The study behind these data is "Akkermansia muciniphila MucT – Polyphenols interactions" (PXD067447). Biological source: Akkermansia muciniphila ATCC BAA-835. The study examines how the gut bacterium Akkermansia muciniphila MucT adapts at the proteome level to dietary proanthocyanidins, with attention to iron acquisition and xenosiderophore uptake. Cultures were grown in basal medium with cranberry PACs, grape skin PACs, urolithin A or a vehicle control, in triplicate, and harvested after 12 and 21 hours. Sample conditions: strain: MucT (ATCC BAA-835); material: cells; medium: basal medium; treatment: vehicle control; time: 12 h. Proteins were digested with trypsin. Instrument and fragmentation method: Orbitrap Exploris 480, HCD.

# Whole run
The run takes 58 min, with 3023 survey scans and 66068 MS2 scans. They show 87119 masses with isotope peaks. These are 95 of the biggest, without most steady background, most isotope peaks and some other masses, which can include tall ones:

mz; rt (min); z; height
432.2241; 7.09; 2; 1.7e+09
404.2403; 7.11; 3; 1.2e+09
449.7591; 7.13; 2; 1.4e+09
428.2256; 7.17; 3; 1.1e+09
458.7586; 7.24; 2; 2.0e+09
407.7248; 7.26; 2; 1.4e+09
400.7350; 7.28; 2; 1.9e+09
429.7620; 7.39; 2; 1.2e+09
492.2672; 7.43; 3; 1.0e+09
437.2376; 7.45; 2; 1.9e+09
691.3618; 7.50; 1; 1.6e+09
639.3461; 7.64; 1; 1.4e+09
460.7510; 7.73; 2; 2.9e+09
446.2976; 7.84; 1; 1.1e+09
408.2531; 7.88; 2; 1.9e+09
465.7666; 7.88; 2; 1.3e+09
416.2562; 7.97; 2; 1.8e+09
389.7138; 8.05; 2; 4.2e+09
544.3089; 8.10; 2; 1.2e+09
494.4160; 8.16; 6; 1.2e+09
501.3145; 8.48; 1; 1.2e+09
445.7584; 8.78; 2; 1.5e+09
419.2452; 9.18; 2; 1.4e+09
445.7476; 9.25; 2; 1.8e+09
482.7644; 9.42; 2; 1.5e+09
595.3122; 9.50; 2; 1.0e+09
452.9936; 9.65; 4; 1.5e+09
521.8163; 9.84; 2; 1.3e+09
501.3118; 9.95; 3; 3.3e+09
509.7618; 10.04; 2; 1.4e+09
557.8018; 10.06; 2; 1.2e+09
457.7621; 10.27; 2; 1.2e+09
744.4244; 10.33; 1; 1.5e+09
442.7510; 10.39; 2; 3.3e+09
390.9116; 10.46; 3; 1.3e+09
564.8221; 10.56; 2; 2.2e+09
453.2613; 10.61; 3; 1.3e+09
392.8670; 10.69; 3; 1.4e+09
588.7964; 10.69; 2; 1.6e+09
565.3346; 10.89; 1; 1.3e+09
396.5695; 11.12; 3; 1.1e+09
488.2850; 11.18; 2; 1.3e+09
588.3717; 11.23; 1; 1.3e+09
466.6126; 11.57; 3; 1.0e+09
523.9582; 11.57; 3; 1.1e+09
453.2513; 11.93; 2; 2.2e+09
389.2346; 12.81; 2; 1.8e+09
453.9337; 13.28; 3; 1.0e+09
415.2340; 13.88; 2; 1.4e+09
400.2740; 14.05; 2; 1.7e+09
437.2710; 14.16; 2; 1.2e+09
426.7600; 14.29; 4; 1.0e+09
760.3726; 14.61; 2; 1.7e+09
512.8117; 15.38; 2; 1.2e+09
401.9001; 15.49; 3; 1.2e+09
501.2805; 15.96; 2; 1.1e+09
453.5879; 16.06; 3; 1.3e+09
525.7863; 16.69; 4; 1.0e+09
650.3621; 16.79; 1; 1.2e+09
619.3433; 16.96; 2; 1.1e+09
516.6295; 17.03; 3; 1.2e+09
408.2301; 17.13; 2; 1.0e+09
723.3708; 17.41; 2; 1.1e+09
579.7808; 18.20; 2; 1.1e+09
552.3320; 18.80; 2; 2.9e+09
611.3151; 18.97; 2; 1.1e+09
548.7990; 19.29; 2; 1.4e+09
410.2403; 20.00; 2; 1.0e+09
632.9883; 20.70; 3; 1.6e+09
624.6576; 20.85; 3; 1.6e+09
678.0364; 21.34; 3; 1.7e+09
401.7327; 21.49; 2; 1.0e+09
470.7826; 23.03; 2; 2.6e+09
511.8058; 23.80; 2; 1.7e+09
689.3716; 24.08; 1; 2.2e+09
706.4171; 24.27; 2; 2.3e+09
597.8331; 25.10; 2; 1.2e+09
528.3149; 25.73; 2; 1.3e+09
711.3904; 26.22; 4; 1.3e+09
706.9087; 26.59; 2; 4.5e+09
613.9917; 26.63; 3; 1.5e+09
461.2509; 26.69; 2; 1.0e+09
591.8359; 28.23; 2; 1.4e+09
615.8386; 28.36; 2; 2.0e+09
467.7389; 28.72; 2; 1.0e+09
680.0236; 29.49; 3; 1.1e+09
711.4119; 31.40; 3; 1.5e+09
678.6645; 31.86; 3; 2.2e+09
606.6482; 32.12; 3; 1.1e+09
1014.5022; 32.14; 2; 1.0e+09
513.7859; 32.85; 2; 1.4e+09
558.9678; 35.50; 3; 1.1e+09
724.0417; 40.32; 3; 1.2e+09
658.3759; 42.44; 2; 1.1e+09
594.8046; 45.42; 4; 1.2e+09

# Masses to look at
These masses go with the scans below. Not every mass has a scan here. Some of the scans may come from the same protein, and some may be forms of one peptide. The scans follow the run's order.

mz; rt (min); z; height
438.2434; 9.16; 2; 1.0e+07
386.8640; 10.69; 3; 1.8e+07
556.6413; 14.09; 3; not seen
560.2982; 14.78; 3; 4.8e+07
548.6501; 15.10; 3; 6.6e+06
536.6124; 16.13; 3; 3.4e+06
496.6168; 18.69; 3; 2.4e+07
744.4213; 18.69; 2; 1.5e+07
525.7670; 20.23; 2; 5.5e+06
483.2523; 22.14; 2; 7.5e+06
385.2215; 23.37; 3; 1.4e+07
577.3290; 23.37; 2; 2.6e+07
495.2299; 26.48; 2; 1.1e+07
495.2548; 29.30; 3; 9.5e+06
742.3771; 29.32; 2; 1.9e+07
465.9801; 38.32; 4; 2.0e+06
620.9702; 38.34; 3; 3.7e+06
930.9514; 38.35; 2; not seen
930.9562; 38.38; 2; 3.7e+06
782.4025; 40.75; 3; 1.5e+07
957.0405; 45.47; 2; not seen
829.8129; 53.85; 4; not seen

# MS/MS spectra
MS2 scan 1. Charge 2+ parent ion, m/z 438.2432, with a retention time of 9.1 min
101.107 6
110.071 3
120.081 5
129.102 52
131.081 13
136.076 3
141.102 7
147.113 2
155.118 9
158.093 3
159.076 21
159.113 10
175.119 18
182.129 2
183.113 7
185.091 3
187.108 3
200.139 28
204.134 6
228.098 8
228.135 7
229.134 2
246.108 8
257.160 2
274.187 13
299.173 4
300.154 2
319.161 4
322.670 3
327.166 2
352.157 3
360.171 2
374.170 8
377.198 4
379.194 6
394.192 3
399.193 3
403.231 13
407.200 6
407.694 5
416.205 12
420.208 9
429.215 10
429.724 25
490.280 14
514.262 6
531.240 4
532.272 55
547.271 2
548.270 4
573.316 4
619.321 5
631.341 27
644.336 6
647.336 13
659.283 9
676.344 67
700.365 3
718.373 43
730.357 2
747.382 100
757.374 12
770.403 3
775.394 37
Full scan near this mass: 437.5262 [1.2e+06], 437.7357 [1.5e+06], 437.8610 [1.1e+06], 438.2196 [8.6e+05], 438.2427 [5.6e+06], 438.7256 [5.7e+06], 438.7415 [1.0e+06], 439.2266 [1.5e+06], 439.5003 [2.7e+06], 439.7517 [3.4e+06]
Matched peaks:
| m/z | ion |
|---|---|
| 175.119 | y(1) +R |
| 377.198 | y(3) +MA |
| 490.280 | y(4) +L |
| 619.321 | y(5) +E |
| 676.344 | y(6) +G |
| 747.382 | y(7) +A |
| 200.139 | b(2) +KA |
| 257.160 | b(3) +G |
| 158.093 | y(1)-17 |
| 360.171 | y(3)-17 |
| 730.357 | y(7)-17 |
| 182.129 | b(2)-18 |
| 183.113 | b(2)-17 |
| 185.091 | b(4)-17(2+) |
| 101.107 | a(1) |
| 300.154 | int GEL |
Hits:
1. KAGELMAR	0.99
Protein: TolC family protein (Amuc_0354, B2UMY7)
Probably mixed in: TGSVEEVR/2 at m/z 438.73, with b(2) 159.076, b(3) 246.108, y(2) 274.187, y(3) 403.231, y(4) 532.272, y(5) 631.341, y(6) 718.373, y(7) 775.394

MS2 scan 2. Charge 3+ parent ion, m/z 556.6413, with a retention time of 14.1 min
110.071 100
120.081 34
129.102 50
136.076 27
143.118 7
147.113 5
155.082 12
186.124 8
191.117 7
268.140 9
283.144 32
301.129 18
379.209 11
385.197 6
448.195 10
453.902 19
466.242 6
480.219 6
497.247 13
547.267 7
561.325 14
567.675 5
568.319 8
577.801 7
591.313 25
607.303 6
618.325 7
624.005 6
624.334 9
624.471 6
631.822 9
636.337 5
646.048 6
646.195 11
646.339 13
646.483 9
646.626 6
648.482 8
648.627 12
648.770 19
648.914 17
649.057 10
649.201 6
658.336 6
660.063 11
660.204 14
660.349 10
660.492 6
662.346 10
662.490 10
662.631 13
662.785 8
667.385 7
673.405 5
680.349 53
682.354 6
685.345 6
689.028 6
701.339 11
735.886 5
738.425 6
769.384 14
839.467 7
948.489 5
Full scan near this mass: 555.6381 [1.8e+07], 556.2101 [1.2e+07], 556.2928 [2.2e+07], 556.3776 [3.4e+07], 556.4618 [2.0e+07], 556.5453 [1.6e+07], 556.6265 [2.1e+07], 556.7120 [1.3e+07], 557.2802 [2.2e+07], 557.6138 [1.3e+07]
Matched peaks:
| m/z | ion |
|---|---|
| 147.113 | y(1) +K |
| 568.319 | y(5) |
| 667.385 | y(6) +V |
| 738.425 | y(7) +A |
| 839.467 | y(8) +T |
| 561.325 | y(11)(2+) +PGK |
| 301.129 | b(2) +YH |
| 448.195 | b(3) +F |
| 547.267 | b(4) +V |
| 701.339 | b(6) +PG |
| 129.102 | y(1)-18 |
| 186.124 | y(2)-18 |
| 110.071 | imm. H |
| 120.081 | imm. F |
| 136.076 | imm. Y |
Hits:
1. YHFVPGKTAVLHNGK	0.98
Protein: Peptidoglycan endopeptidase (Amuc_0154, B2ULV4)

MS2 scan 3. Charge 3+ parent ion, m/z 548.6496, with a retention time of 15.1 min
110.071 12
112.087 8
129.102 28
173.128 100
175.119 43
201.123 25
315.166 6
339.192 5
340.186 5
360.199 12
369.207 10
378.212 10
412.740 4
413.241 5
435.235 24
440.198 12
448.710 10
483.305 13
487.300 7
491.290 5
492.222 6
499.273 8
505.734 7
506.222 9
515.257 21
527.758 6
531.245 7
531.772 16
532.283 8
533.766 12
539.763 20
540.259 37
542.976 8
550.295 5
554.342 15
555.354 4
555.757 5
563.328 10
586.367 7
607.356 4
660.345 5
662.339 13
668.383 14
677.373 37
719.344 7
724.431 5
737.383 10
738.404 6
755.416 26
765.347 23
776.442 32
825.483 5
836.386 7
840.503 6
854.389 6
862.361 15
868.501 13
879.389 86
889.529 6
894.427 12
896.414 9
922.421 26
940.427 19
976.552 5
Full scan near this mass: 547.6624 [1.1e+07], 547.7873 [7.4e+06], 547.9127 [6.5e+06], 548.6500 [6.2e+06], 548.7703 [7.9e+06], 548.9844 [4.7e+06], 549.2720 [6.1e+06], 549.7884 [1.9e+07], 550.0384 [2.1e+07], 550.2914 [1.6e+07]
Matched peaks:
| m/z | ion |
|---|---|
| 175.119 | y(1) +R |
| 435.235 | y(3) +PY |
| 563.328 | y(4) +K |
| 677.373 | y(5) +N |
| 339.192 | y(5)(2+) |
| 776.442 | y(6) +V |
| 889.529 | y(7) +L |
| 976.552 | y(8) +S |
| 483.305 | b(5) |
| 554.342 | b(6) +A |
| 668.383 | b(7) +N |
| 755.416 | b(8) +S |
| 378.212 | b(8)(2+) |
| 868.501 | b(9) +L |
| 660.345 | y(5)-17 |
| 369.207 | b(8)-18(2+) |
| 840.503 | a(9) |
| 542.976 | p-17(3+) |
| 315.166 | int NSL |
| 112.087 | imm. R-17 |
Hits:
1. RAIAAANSLVNKPYR	0.99
Protein: Peptidoglycan endopeptidase (Amuc_0154, B2ULV4)

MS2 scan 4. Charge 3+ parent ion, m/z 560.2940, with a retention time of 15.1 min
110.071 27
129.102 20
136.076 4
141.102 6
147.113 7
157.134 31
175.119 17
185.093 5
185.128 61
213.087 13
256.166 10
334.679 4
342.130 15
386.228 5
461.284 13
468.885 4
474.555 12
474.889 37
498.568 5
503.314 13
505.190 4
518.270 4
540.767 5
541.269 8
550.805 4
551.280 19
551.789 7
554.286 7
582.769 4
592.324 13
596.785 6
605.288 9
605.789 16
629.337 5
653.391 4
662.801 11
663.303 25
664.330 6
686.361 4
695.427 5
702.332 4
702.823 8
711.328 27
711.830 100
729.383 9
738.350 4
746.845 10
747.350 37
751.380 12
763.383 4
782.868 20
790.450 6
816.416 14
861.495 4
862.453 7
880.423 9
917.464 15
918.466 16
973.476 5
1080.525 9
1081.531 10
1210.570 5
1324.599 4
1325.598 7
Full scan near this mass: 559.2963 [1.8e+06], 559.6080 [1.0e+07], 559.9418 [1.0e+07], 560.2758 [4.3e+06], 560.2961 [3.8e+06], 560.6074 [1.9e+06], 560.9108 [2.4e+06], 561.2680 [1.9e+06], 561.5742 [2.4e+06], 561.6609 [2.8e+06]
Matched peaks:
| m/z | ion |
|---|---|
| 175.119 | y(1) +R |
| 751.380 | y(6) |
| 880.423 | y(7) +E |
| 629.337 | b(6) |
| 686.361 | b(7) +G |
| 334.679 | b(7)-18(2+) |
| 554.286 | p-18(3+) |
Hits:
1. RGETGKGLESLTC[+71.0371]TR	0.35
2. something else	0.65
Protein: Acyltransferase 3 (Amuc_2098, B2UPM9), if the peptide is right

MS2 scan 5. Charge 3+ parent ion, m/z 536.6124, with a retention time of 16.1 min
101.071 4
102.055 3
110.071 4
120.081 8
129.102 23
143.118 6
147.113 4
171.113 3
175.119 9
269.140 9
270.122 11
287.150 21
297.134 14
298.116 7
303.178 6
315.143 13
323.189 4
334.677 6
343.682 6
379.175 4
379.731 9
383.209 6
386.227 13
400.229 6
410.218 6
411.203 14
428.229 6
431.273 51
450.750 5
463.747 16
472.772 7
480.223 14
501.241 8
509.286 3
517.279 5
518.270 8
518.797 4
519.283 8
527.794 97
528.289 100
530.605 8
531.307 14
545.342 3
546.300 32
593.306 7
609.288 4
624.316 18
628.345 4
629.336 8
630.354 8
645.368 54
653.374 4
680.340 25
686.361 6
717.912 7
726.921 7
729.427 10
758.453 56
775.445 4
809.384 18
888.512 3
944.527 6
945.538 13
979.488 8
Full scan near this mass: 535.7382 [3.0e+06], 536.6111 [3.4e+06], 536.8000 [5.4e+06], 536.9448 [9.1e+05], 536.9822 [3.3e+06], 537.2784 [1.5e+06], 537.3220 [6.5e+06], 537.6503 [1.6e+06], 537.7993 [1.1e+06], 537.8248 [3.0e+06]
Matched peaks:
| m/z | ion |
|---|---|
| 175.119 | y(1) +R |
| 379.175 | y(3) +CT |
| 480.223 | y(4) +T |
| 593.306 | y(5) +L |
| 680.340 | y(6) +S |
| 809.384 | y(7) +E |
| 979.488 | y(9) +GL |
| 501.241 | b(5) |
| 629.336 | b(6) +K |
| 686.361 | b(7) +G |
| 343.682 | b(7)(2+) |
| 400.229 | b(8)(2+) +L |
| 334.677 | b(7)-18(2+) |
| 530.605 | p-18(3+) |
| 102.055 | imm. E |
Hits:
1. RGETGKGLESLTCTR	0.99
Protein: Acyltransferase 3 (Amuc_2098, B2UPM9)
Probably mixed in: QWIVDQRK/2 at m/z 536.80, with y(1) 147.113, b(2) 315.143, b(3) 428.229, y(3) 431.273, y(4) 546.300, y(5) 645.368, y(6) 758.453, y(7) 944.527

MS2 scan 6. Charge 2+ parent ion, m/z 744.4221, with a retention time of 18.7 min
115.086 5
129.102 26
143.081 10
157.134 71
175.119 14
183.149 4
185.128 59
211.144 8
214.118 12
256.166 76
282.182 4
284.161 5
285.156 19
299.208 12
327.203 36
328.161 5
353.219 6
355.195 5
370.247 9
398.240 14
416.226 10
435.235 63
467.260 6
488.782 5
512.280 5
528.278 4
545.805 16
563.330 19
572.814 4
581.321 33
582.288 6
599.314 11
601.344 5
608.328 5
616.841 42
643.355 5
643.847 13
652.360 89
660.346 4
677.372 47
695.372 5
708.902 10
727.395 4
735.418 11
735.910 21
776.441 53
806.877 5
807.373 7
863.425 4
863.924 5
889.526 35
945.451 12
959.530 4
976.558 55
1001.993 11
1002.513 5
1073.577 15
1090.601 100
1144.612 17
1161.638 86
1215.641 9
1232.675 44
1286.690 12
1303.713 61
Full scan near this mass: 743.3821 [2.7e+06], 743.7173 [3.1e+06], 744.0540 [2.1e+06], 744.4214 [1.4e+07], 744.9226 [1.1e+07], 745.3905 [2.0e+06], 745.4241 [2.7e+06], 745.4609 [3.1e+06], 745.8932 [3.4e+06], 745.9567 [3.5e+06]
Relative to scan 3, this peptide measures about 156.10 Da lighter. Recurring here: that scan's y(1), y(3), y(4), y(5), y(6), y(7) and y(8). Moved by the same mass: scan 3's b(5) to 327.203 (b(4) here), b(6) to 398.240 (b(5) here), b(7) to 512.280 (b(6) here), b(8) to 599.314 (b(7) here).
Matched peaks:
| m/z | ion |
|---|---|
| 175.119 | y(1) +R |
| 435.235 | y(3) +PY |
| 563.330 | y(4) +K |
| 677.372 | y(5) +N |
| 776.441 | y(6) +V |
| 889.526 | y(7) +L |
| 976.558 | y(8) +S |
| 488.782 | y(8)(2+) |
| 1090.601 | y(9) +N |
| 545.805 | y(9)(2+) |
| 1161.638 | y(10) +A |
| 581.321 | y(10)(2+) |
| 1232.675 | y(11) +A |
| 616.841 | y(11)(2+) |
| 1303.713 | y(12) +A |
| 652.360 | y(12)(2+) |
| 708.902 | y(13)(2+) +I |
| 185.128 | b(2) +AI |
| 256.166 | b(3) +A |
| 327.203 | b(4) +A |
| 398.240 | b(5) +A |
| 512.280 | b(6) +N |
| 599.314 | b(7) +S |
| 660.346 | y(5)-17 |
| 959.530 | y(8)-17 |
| 1073.577 | y(9)-17 |
| 1144.612 | y(10)-17 |
| 572.814 | y(10)-17(2+) |
| 1215.641 | y(11)-17 |
| 608.328 | y(11)-17(2+) |
| 1286.690 | y(12)-17 |
| 643.355 | y(12)-18(2+) |
| 643.847 | y(12)-17(2+) |
| 582.288 | b(7)-17 |
| 695.372 | b(8)-17 |
| 157.134 | a(2) |
| 299.208 | a(4) |
| 370.247 | a(5) |
| 735.418 | p-18(2+) |
| 735.910 | p-17(2+) |
| 115.086 | int AA-28 |
| 143.081 | int AA |
| 214.118 | int VN |
| 328.161 | int AAAN |
Hits:
1. AIAAANSLVNKPYR	0.99
Protein: Peptidoglycan endopeptidase (Amuc_0154, B2ULV4)

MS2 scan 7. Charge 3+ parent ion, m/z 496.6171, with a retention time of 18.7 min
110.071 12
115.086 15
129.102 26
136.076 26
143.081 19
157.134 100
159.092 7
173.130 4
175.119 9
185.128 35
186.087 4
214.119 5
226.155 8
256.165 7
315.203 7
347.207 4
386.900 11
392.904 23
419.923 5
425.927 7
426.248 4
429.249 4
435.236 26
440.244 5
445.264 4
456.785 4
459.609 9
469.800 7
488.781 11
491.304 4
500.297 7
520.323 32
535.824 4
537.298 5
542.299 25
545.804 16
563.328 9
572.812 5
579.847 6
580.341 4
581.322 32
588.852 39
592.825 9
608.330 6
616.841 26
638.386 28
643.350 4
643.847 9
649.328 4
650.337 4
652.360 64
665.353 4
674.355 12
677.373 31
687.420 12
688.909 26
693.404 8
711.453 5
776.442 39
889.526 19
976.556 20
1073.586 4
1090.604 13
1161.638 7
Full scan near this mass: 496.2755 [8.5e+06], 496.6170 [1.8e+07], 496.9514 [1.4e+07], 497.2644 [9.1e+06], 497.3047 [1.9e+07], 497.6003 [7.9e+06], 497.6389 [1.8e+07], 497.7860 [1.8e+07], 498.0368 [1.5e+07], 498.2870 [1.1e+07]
Same neutral mass as scan 6, at another charge and at about the same time. Shared peaks include that scan's y(8), y(8)(2+), y(9), y(9)(2+), y(10), y(10)(2+), y(11)(2+) and y(12)(2+).
Matched peaks:
| m/z | ion |
|---|---|
| 175.119 | y(1) +R |
| 435.236 | y(3) +PY |
| 563.328 | y(4) +K |
| 677.373 | y(5) +N |
| 776.442 | y(6) +V |
| 889.526 | y(7) +L |
| 445.264 | y(7)(2+) |
| 976.556 | y(8) +S |
| 488.781 | y(8)(2+) |
| 1090.604 | y(9) +N |
| 545.804 | y(9)(2+) |
| 1161.638 | y(10) +A |
| 581.322 | y(10)(2+) |
| 616.841 | y(11)(2+) +A |
| 652.360 | y(12)(2+) +A |
| 185.128 | b(2) +AI |
| 256.165 | b(3) +A |
| 572.812 | y(10)-17(2+) |
| 608.330 | y(11)-17(2+) |
| 643.350 | y(12)-18(2+) |
| 643.847 | y(12)-17(2+) |
| 157.134 | a(2) |
| 115.086 | int AA-28 |
| 143.081 | int AA |
| 186.087 | int AN |
| 214.119 | int VN |
| 226.155 | int KP |
| 136.076 | imm. Y |
Hits:
1. AIAAANSLVNKPYR	0.99
Protein: Peptidoglycan endopeptidase (Amuc_0154, B2ULV4)

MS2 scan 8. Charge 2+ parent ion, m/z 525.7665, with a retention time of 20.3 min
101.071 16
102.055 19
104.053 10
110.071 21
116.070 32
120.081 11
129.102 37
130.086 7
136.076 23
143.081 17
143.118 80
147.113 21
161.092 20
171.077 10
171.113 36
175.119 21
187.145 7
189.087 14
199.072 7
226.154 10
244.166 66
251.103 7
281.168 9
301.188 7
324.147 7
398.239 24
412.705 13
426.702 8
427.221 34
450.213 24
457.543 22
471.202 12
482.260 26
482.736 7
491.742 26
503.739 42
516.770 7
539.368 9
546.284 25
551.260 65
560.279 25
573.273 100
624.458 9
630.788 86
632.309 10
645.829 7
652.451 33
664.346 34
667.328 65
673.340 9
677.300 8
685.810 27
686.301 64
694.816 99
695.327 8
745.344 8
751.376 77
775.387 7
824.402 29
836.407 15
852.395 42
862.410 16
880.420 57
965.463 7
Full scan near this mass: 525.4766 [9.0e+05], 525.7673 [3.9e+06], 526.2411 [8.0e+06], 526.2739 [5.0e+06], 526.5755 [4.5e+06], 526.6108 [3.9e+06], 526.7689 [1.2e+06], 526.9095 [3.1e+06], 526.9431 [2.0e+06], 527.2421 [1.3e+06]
Matched peaks:
| m/z | ion |
|---|---|
| 175.119 | y(1) +R |
| 450.213 | y(3) +C[+71.0371]T |
| 551.260 | y(4) +T |
| 664.346 | y(5) +L |
| 751.376 | y(6) +S |
| 880.420 | y(7) +E |
| 171.113 | b(2) +GL |
| 862.410 | y(7)-18 |
| 482.260 | b(5)-18 |
| 143.118 | a(2) |
| 102.055 | imm. E |
Hits:
1. GLESLTC[+71.0371]TR	0.75
2. something else	0.25
Protein: Acyltransferase 3 (Amuc_2098, B2UPM9), if the peptide is right

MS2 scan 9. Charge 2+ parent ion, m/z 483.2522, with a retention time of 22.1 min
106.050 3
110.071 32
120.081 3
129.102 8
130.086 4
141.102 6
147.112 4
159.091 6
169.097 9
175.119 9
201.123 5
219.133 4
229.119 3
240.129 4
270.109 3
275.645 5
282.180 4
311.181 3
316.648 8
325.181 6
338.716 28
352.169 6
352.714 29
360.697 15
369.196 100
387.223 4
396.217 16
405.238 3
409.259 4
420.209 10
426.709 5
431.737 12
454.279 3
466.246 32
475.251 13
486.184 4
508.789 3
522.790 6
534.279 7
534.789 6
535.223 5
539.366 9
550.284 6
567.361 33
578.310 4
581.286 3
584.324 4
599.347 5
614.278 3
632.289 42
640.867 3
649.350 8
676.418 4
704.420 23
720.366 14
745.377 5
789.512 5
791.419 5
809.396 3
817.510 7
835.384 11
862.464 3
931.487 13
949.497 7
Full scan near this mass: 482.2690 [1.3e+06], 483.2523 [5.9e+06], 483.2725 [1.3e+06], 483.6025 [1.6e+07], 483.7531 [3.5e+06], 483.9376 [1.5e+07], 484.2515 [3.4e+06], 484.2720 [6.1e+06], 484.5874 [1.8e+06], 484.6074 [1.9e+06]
Matched peaks:
| m/z | ion |
|---|---|
| 175.119 | y(1) +R |
| 369.196 | y(5)(2+) |
| 426.709 | y(6)(2+) +D |
| 229.119 | b(2) +LD |
| 534.279 | y(4)-17 |
| 720.366 | y(5)-17 |
| 835.384 | y(6)-17 |
| 201.123 | a(2) |
| 159.091 | imm. W |
Hits:
1. LDWGRYR	0.90
Protein: TolC family protein (Amuc_0354, B2UMY7)
Probably mixed in: PRLSIHLPDGSEK/3 at m/z 483.60, with y(1) 147.112, y(4) 420.209, b(4) 454.279, b(5) 567.361, y(6) 632.289, b(6) 704.420, y(7) 745.377, b(7) 817.510

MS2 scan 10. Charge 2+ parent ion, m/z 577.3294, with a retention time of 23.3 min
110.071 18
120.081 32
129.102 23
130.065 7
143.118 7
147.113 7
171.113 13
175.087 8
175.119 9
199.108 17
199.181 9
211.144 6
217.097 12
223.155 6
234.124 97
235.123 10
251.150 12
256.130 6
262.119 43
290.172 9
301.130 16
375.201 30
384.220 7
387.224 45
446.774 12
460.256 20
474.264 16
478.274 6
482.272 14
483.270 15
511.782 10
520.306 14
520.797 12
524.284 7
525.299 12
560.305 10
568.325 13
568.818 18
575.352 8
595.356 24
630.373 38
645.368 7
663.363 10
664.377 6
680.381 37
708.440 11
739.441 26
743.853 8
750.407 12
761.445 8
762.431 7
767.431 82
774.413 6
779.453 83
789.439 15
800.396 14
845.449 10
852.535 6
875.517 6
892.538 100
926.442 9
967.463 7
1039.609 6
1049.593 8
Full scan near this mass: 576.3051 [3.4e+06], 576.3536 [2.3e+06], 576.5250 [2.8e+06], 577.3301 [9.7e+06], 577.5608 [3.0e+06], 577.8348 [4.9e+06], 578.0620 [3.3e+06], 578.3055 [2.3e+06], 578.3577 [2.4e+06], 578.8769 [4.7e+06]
Matched peaks:
| m/z | ion |
|---|---|
| 290.172 | y(3) +TGL |
| 387.224 | y(4) +P |
| 524.284 | y(5) +H |
| 680.381 | y(6) +R |
| 779.453 | y(7) +V |
| 892.538 | y(8) +L |
| 446.774 | y(8)(2+) |
| 1039.609 | y(9) +F |
| 520.306 | y(9)(2+) |
| 262.119 | b(2) +NF |
| 375.201 | b(3) +L |
| 630.373 | b(5) +VR |
| 767.431 | b(6) +H |
| 384.220 | b(6)(2+) |
| 483.270 | b(8)(2+) +PT |
| 511.782 | b(9)(2+) +G |
| 171.113 | y(2)-18 |
| 663.363 | y(6)-17 |
| 761.445 | y(7)-18 |
| 762.431 | y(7)-17 |
| 875.517 | y(8)-17 |
| 750.407 | b(6)-17 |
| 234.124 | a(2) |
| 739.441 | a(6) |
| 568.325 | p-18(2+) |
| 568.818 | p-17(2+) |
| 199.108 | int PT |
| 256.130 | int PTG |
| 110.071 | imm. H |
| 120.081 | imm. F |
Hits:
1. NFLVRHPTGL	0.99
Protein: Peptidoglycan endopeptidase (Amuc_0154, B2ULV4)

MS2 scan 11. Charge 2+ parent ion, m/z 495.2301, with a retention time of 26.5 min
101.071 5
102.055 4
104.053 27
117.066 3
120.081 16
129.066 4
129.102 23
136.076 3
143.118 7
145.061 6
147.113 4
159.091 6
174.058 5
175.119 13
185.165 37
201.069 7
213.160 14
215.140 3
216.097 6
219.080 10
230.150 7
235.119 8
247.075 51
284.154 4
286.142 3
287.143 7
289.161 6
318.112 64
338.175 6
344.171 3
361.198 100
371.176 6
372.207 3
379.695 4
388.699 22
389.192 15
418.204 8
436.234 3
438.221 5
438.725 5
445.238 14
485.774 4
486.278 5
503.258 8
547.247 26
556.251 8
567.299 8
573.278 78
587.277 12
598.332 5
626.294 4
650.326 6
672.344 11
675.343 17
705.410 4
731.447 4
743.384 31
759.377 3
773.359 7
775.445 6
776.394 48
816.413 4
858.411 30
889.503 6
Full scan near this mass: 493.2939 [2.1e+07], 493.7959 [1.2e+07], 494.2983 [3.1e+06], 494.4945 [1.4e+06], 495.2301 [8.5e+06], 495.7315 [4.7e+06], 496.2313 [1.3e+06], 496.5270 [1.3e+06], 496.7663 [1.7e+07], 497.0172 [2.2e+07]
Matched peaks:
| m/z | ion |
|---|---|
| 175.119 | y(1) +R |
| 361.198 | y(2) +W |
| 573.278 | y(4) +PD |
| 287.143 | y(4)(2+) |
| 672.344 | y(5) +V |
| 743.384 | y(6) +A |
| 858.411 | y(7) +D |
| 247.075 | b(2) +MD |
| 318.112 | b(3) +A |
| 344.171 | y(2)-17 |
| 556.251 | y(4)-17 |
| 219.080 | a(2) |
| 286.142 | int DAV |
| 104.053 | imm. M |
| 159.091 | imm. W |
Hits:
1. MDAVPDWR	0.99
Protein: TolC family protein (Amuc_0354, B2UMY7)

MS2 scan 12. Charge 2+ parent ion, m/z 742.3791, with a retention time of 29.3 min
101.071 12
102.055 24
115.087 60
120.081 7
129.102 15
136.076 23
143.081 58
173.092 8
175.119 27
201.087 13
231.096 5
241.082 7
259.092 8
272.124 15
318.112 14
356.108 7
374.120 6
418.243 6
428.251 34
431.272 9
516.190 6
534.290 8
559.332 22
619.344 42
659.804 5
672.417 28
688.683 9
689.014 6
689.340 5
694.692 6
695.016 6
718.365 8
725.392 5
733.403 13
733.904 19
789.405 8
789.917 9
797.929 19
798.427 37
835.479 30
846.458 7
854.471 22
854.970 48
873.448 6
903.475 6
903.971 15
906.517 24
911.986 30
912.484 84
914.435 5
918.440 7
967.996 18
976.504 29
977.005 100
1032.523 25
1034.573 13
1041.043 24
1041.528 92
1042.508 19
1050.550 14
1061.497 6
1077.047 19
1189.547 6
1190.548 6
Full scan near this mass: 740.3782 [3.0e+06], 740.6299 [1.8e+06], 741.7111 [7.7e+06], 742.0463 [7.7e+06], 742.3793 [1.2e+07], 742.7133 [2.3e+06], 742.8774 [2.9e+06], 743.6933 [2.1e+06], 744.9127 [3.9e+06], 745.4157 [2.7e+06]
Compared with scan 11, the neutral mass is about 494.30 Da heavier. The peaks in common include scan 11's b(3) and y(1). Moved by the same mass, divided by the ion's charge: that scan's y(4)(2+) to 534.290 (y(8)(2+) here).
Matched peaks:
| m/z | ion |
|---|---|
| 175.119 | y(1) +R |
| 428.251 | y(6)(2+) |
| 534.290 | y(8)(2+) +PD |
| 619.344 | y(10)(2+) +AV |
| 318.112 | b(3) +MDA |
| 1050.550 | y(8)-17 |
| 101.071 | imm. Q |
Hits:
1. MDAVPDWRQLPR	0.90
Protein: TolC family protein (Amuc_0354, B2UMY7)
Probably mixed in: AAEEDIERFQQAYLQQKR/3 at m/z 741.71, with b(2) 143.081, b(3) 272.124, y(3) 431.272, b(5) 516.190, y(4) 559.332, y(5) 672.417, y(6) 835.479, y(7) 906.517, y(8) 1034.573, b(9) 1061.497, b(10) 1189.547

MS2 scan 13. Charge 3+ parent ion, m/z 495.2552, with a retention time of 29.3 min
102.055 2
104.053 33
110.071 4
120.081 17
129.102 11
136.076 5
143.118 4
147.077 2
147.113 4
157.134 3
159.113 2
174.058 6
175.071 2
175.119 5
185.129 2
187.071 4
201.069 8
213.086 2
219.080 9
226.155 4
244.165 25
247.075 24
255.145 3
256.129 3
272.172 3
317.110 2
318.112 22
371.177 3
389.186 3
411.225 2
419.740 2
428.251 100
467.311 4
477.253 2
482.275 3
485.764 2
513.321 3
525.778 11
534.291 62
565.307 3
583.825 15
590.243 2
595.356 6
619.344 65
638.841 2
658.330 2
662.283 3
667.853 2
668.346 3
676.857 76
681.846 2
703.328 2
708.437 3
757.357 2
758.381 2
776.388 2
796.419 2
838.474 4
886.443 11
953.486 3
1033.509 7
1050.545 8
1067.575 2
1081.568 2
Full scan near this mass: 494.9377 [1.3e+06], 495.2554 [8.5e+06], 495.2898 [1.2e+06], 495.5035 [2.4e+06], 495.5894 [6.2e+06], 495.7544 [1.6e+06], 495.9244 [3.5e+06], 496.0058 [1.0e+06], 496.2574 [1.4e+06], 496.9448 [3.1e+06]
Same neutral mass as scan 12, in a different charge state and at about the same time. Shared peaks include that scan's b(3), y(1), y(6)(2+), y(8)(2+) and y(10)(2+).
Matched peaks:
| m/z | ion |
|---|---|
| 175.119 | y(1) +R |
| 272.172 | y(2) +P |
| 428.251 | y(6)(2+) |
| 485.764 | y(7)(2+) +D |
| 1067.575 | y(8) +P |
| 534.291 | y(8)(2+) |
| 583.825 | y(9)(2+) +V |
| 619.344 | y(10)(2+) +A |
| 676.857 | y(11)(2+) +D |
| 247.075 | b(2) +MD |
| 318.112 | b(3) +A |
| 255.145 | y(2)-17 |
| 838.474 | y(6)-17 |
| 419.740 | y(6)-17(2+) |
| 477.253 | y(7)-17(2+) |
| 1050.545 | y(8)-17 |
| 525.778 | y(8)-17(2+) |
| 667.853 | y(11)-18(2+) |
| 668.346 | y(11)-17(2+) |
| 219.080 | a(2) |
| 187.071 | int DA |
| 213.086 | int PD |
| 104.053 | imm. M |
Hits:
1. MDAVPDWRQLPR	0.99
Protein: TolC family protein (Amuc_0354, B2UMY7)

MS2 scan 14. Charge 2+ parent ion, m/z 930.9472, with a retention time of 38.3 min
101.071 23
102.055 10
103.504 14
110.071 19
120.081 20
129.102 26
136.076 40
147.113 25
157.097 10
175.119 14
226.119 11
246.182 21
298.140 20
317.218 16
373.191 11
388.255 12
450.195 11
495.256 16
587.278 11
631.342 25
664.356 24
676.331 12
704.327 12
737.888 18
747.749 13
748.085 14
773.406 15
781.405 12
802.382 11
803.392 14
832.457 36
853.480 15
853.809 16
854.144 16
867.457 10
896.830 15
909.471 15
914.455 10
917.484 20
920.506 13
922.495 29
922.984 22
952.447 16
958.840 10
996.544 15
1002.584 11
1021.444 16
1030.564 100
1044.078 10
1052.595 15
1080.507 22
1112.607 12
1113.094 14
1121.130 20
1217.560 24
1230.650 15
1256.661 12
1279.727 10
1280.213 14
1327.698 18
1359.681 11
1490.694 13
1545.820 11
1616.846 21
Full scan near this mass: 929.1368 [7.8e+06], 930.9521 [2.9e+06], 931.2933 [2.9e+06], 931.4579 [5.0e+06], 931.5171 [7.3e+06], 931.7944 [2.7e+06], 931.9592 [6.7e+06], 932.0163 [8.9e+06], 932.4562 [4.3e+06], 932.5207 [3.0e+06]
Matched peaks:
| m/z | ion |
|---|---|
| 175.119 | y(1) +R |
| 952.447 | y(8) |
| 1080.507 | y(9) +Q |
| 1217.560 | y(10) +H |
| 1490.694 | y(12) +SW |
| 802.382 | y(13)(2+) +I |
| 781.405 | b(6) |
| 909.471 | b(7) +Q |
| 101.071 | imm. Q |
| 102.055 | imm. E |
| 110.071 | imm. H |
Hits:
1. KEISWHQALAMMMER	0.90
Protein: TolC family protein (Amuc_0354, B2UMY7)

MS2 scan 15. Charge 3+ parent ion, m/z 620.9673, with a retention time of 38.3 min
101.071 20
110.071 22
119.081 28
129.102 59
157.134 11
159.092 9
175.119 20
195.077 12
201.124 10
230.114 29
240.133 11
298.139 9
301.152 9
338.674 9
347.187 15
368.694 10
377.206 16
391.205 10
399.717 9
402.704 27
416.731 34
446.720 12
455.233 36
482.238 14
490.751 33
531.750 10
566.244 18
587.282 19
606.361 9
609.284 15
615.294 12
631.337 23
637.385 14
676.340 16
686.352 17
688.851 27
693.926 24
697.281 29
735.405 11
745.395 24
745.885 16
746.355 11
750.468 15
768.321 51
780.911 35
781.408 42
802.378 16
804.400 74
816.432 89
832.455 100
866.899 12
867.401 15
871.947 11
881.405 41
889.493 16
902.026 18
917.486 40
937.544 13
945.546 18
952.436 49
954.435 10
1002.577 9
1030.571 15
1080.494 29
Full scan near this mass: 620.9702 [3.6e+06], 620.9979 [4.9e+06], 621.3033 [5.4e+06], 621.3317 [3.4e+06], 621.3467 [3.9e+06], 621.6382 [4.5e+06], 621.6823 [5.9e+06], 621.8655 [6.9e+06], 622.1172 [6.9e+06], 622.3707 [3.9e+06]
The same neutral mass as scan 14, in a different charge state and at about the same time. Recurring here: scan 14's b(6), y(1), y(8), y(9) and y(13)(2+).
Matched peaks:
| m/z | ion |
|---|---|
| 175.119 | y(1) +R |
| 566.244 | y(4) +MME |
| 697.281 | y(5) +M |
| 768.321 | y(6) +A |
| 881.405 | y(7) +L |
| 952.436 | y(8) +A |
| 1080.494 | y(9) +Q |
| 609.284 | y(10)(2+) +H |
| 802.378 | y(13)(2+) +ISW |
| 866.899 | y(14)(2+) +E |
| 781.408 | b(6) |
| 391.205 | b(6)(2+) |
| 455.233 | b(7)(2+) +Q |
| 490.751 | b(8)(2+) +A |
| 531.750 | y(9)-18(2+) |
| 240.133 | b(2)-18 |
| 446.720 | b(7)-17(2+) |
| 482.238 | b(8)-17(2+) |
| 615.294 | p-17(3+) |
| 101.071 | imm. Q |
| 110.071 | imm. H |
| 159.092 | imm. W |
| 867.401 | y(14)(2+) 13C |
Hits:
1. KEISWHQALAMMMER	0.99
Protein: TolC family protein (Amuc_0354, B2UMY7)
Probably mixed in: ERYLNQILPEAFAAVK/3 at m/z 621.35, with y(6) 606.361, b(5) 676.340, y(7) 735.405, b(6) 804.400, y(8) 832.455, b(7) 917.486, y(9) 945.546, b(8) 1030.571

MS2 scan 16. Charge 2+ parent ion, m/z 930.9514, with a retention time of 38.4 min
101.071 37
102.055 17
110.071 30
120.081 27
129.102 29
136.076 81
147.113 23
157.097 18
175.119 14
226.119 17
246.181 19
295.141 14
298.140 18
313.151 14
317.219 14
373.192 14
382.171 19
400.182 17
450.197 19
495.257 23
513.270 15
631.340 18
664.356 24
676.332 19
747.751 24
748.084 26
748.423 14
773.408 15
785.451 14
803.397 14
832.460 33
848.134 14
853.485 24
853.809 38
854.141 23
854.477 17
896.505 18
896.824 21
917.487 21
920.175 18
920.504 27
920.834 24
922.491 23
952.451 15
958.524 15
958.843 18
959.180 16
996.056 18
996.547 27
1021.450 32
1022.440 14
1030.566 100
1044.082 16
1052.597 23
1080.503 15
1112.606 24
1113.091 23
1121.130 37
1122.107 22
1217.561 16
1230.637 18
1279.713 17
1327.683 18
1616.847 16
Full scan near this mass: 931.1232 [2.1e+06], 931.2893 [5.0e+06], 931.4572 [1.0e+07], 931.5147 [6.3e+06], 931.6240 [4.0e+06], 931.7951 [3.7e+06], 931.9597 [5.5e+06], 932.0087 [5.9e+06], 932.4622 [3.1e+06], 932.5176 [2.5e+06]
The same neutral mass as scan 15, at another charge and at about the same time. Recurring here: that scan's y(1), y(8) and y(9).
Matched peaks:
| m/z | ion |
|---|---|
| 175.119 | y(1) +R |
| 952.451 | y(8) |
| 1080.503 | y(9) +Q |
| 1217.561 | y(10) +H |
| 101.071 | imm. Q |
| 102.055 | imm. E |
| 110.071 | imm. H |
Hits:
1. KEISWHQALAMMMER	0.90
Protein: TolC family protein (Amuc_0354, B2UMY7)

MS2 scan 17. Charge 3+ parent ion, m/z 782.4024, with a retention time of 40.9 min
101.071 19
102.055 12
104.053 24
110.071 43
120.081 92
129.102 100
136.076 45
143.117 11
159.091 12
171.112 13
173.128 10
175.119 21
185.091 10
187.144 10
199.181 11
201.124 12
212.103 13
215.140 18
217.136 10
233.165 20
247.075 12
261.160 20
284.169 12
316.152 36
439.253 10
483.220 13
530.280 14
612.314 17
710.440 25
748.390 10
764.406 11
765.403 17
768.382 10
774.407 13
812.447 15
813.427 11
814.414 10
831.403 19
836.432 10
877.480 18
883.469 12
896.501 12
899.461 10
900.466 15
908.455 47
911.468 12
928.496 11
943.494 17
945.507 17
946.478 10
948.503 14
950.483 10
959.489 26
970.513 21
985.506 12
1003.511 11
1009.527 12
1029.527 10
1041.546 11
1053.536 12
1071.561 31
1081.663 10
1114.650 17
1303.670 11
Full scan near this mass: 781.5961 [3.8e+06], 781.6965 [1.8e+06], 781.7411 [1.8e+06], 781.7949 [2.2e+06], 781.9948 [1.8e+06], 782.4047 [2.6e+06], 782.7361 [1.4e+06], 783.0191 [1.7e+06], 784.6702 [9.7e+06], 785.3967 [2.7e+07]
Matched peaks:
| m/z | ion |
|---|---|
| 284.169 | y(2) +HK |
| 612.314 | y(5) +AAW |
| 812.447 | y(7) +TV |
| 883.469 | y(8) +A |
| 970.513 | y(9) +S |
| 1071.561 | y(10) +T |
| 908.455 | y(17)(2+) |
| 316.152 | b(3) +SDI |
| 530.280 | b(5) +LT |
| 129.102 | y(1)-18 |
| 1053.536 | y(10)-18 |
| 899.461 | y(17)-18(2+) |
| 950.483 | y(18)-17(2+) |
| 102.055 | imm. E |
| 110.071 | imm. H |
| 120.081 | imm. F |
| 159.091 | imm. W |
Hits:
1. SDILTPNFGESITSATVAAWHK	0.90
Protein: Dihydrolipoyllysine-residue succinyltransferase (Amuc_1692, B2UM66)

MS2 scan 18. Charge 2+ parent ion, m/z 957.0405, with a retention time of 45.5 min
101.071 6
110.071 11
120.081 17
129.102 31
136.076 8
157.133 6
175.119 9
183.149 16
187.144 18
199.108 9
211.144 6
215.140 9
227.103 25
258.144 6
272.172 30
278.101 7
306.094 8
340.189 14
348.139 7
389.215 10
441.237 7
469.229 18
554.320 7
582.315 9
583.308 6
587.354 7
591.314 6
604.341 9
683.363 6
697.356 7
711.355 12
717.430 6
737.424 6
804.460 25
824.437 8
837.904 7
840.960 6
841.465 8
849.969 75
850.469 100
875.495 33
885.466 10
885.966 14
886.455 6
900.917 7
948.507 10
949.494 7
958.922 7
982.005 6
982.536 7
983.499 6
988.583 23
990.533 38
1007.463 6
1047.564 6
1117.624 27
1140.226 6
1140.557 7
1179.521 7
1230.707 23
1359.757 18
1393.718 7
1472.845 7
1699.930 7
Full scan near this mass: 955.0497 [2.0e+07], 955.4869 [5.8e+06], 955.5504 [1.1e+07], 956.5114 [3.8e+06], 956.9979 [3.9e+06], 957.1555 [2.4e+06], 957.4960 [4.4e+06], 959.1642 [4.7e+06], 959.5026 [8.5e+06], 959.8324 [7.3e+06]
Matched peaks:
| m/z | ion |
|---|---|
| 175.119 | y(1) +R |
| 604.341 | y(5) |
| 717.430 | y(6) +L |
| 804.460 | y(7) +S |
| 875.495 | y(8) +A |
| 988.583 | y(9) +L |
| 1117.624 | y(10) +E |
| 1230.707 | y(11) +L |
| 1359.757 | y(12) +E |
| 1472.845 | y(13) +L |
| 849.969 | y(15)(2+) +PE |
| 215.140 | b(2) +TL |
| 441.237 | b(4) +PE |
| 554.320 | b(5) +L |
| 683.363 | b(6) +E |
| 840.960 | y(15)-18(2+) |
| 187.144 | a(2) |
| 340.189 | int LPE |
| 469.229 | int PELE |
| 582.315 | int PELEL |
| 711.355 | int PELELE |
| 841.465 | y(15)-18(2+) 13C |
| 850.469 | y(15)(2+) 13C |
Hits:
1. TLPELELELASLTEKAR	0.90
Protein: Dihydrolipoyllysine-residue succinyltransferase (Amuc_1692, B2UM66)

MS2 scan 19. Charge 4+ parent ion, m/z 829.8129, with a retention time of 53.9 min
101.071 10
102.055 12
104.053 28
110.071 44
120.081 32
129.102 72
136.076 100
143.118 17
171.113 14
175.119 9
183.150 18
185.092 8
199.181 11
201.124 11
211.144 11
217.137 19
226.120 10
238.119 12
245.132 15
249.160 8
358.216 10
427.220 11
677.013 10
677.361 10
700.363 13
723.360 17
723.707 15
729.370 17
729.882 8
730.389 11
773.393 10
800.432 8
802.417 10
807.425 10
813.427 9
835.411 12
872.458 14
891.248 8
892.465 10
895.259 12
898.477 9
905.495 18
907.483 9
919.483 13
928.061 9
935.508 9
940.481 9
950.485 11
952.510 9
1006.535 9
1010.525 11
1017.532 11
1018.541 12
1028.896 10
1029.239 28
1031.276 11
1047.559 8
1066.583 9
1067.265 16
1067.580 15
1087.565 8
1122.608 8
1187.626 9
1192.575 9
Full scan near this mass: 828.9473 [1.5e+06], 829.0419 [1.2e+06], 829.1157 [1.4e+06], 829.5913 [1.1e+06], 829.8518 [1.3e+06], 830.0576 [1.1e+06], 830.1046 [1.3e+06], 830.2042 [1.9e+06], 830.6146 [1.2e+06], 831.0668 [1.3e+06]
Matched peaks: nothing assigned
Hits: no peptide assigned

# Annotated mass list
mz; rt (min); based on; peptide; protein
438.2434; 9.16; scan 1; KAGELMAR; TolC family protein (B2UMY7)
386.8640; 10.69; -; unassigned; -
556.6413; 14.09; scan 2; YHFVPGKTAVLHNGK; Peptidoglycan endopeptidase (B2ULV4)
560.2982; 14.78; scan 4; RGETGKGLESLTC[+71.0371]TR (only a guess); Acyltransferase 3 (B2UPM9), if the peptide is right
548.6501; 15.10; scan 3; RAIAAANSLVNKPYR; Peptidoglycan endopeptidase (B2ULV4)
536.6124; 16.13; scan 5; RGETGKGLESLTCTR; Acyltransferase 3 (B2UPM9)
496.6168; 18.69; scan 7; AIAAANSLVNKPYR; Peptidoglycan endopeptidase (B2ULV4)
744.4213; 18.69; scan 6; AIAAANSLVNKPYR; Peptidoglycan endopeptidase (B2ULV4)
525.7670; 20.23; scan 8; GLESLTC[+71.0371]TR (uncertain); Acyltransferase 3 (B2UPM9), if the peptide is right
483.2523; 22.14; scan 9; LDWGRYR; TolC family protein (B2UMY7)
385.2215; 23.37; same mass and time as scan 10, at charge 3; NFLVRHPTGL; Peptidoglycan endopeptidase (B2ULV4)
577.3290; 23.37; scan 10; NFLVRHPTGL; Peptidoglycan endopeptidase (B2ULV4)
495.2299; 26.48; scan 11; MDAVPDWR; TolC family protein (B2UMY7)
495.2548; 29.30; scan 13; MDAVPDWRQLPR; TolC family protein (B2UMY7)
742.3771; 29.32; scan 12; MDAVPDWRQLPR; TolC family protein (B2UMY7)
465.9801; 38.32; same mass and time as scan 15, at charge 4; KEISWHQALAMMMER; TolC family protein (B2UMY7)
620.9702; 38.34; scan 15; KEISWHQALAMMMER; TolC family protein (B2UMY7)
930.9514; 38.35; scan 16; KEISWHQALAMMMER; TolC family protein (B2UMY7)
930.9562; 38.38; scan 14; KEISWHQALAMMMER; TolC family protein (B2UMY7)
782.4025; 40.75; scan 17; SDILTPNFGESITSATVAAWHK; Dihydrolipoyllysine-residue succinyltransferase (B2UM66)
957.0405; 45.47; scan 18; TLPELELELASLTEKAR; Dihydrolipoyllysine-residue succinyltransferase (B2UM66)
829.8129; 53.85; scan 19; unassigned; -

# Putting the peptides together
- Scans 1, 9, 11, 12, 13, 14, 15 and 16: 5 peptides of TolC family protein (Amuc_0354, B2UMY7). These scans cover residues 46-80 and 244-250 of its 429 residues.
- Scans 2, 3, 6, 7 and 10: 4 peptides of Peptidoglycan endopeptidase (Amuc_0154, B2ULV4). These scans cover residues 60-74, 87-101 and 192-201 of its 201 residues.
- Scans 17 and 18: 2 peptides of Dihydrolipoyllysine-residue succinyltransferase (Amuc_1692, B2UM66). These scans cover residues 2-23 and 252-268 of its 363 residues.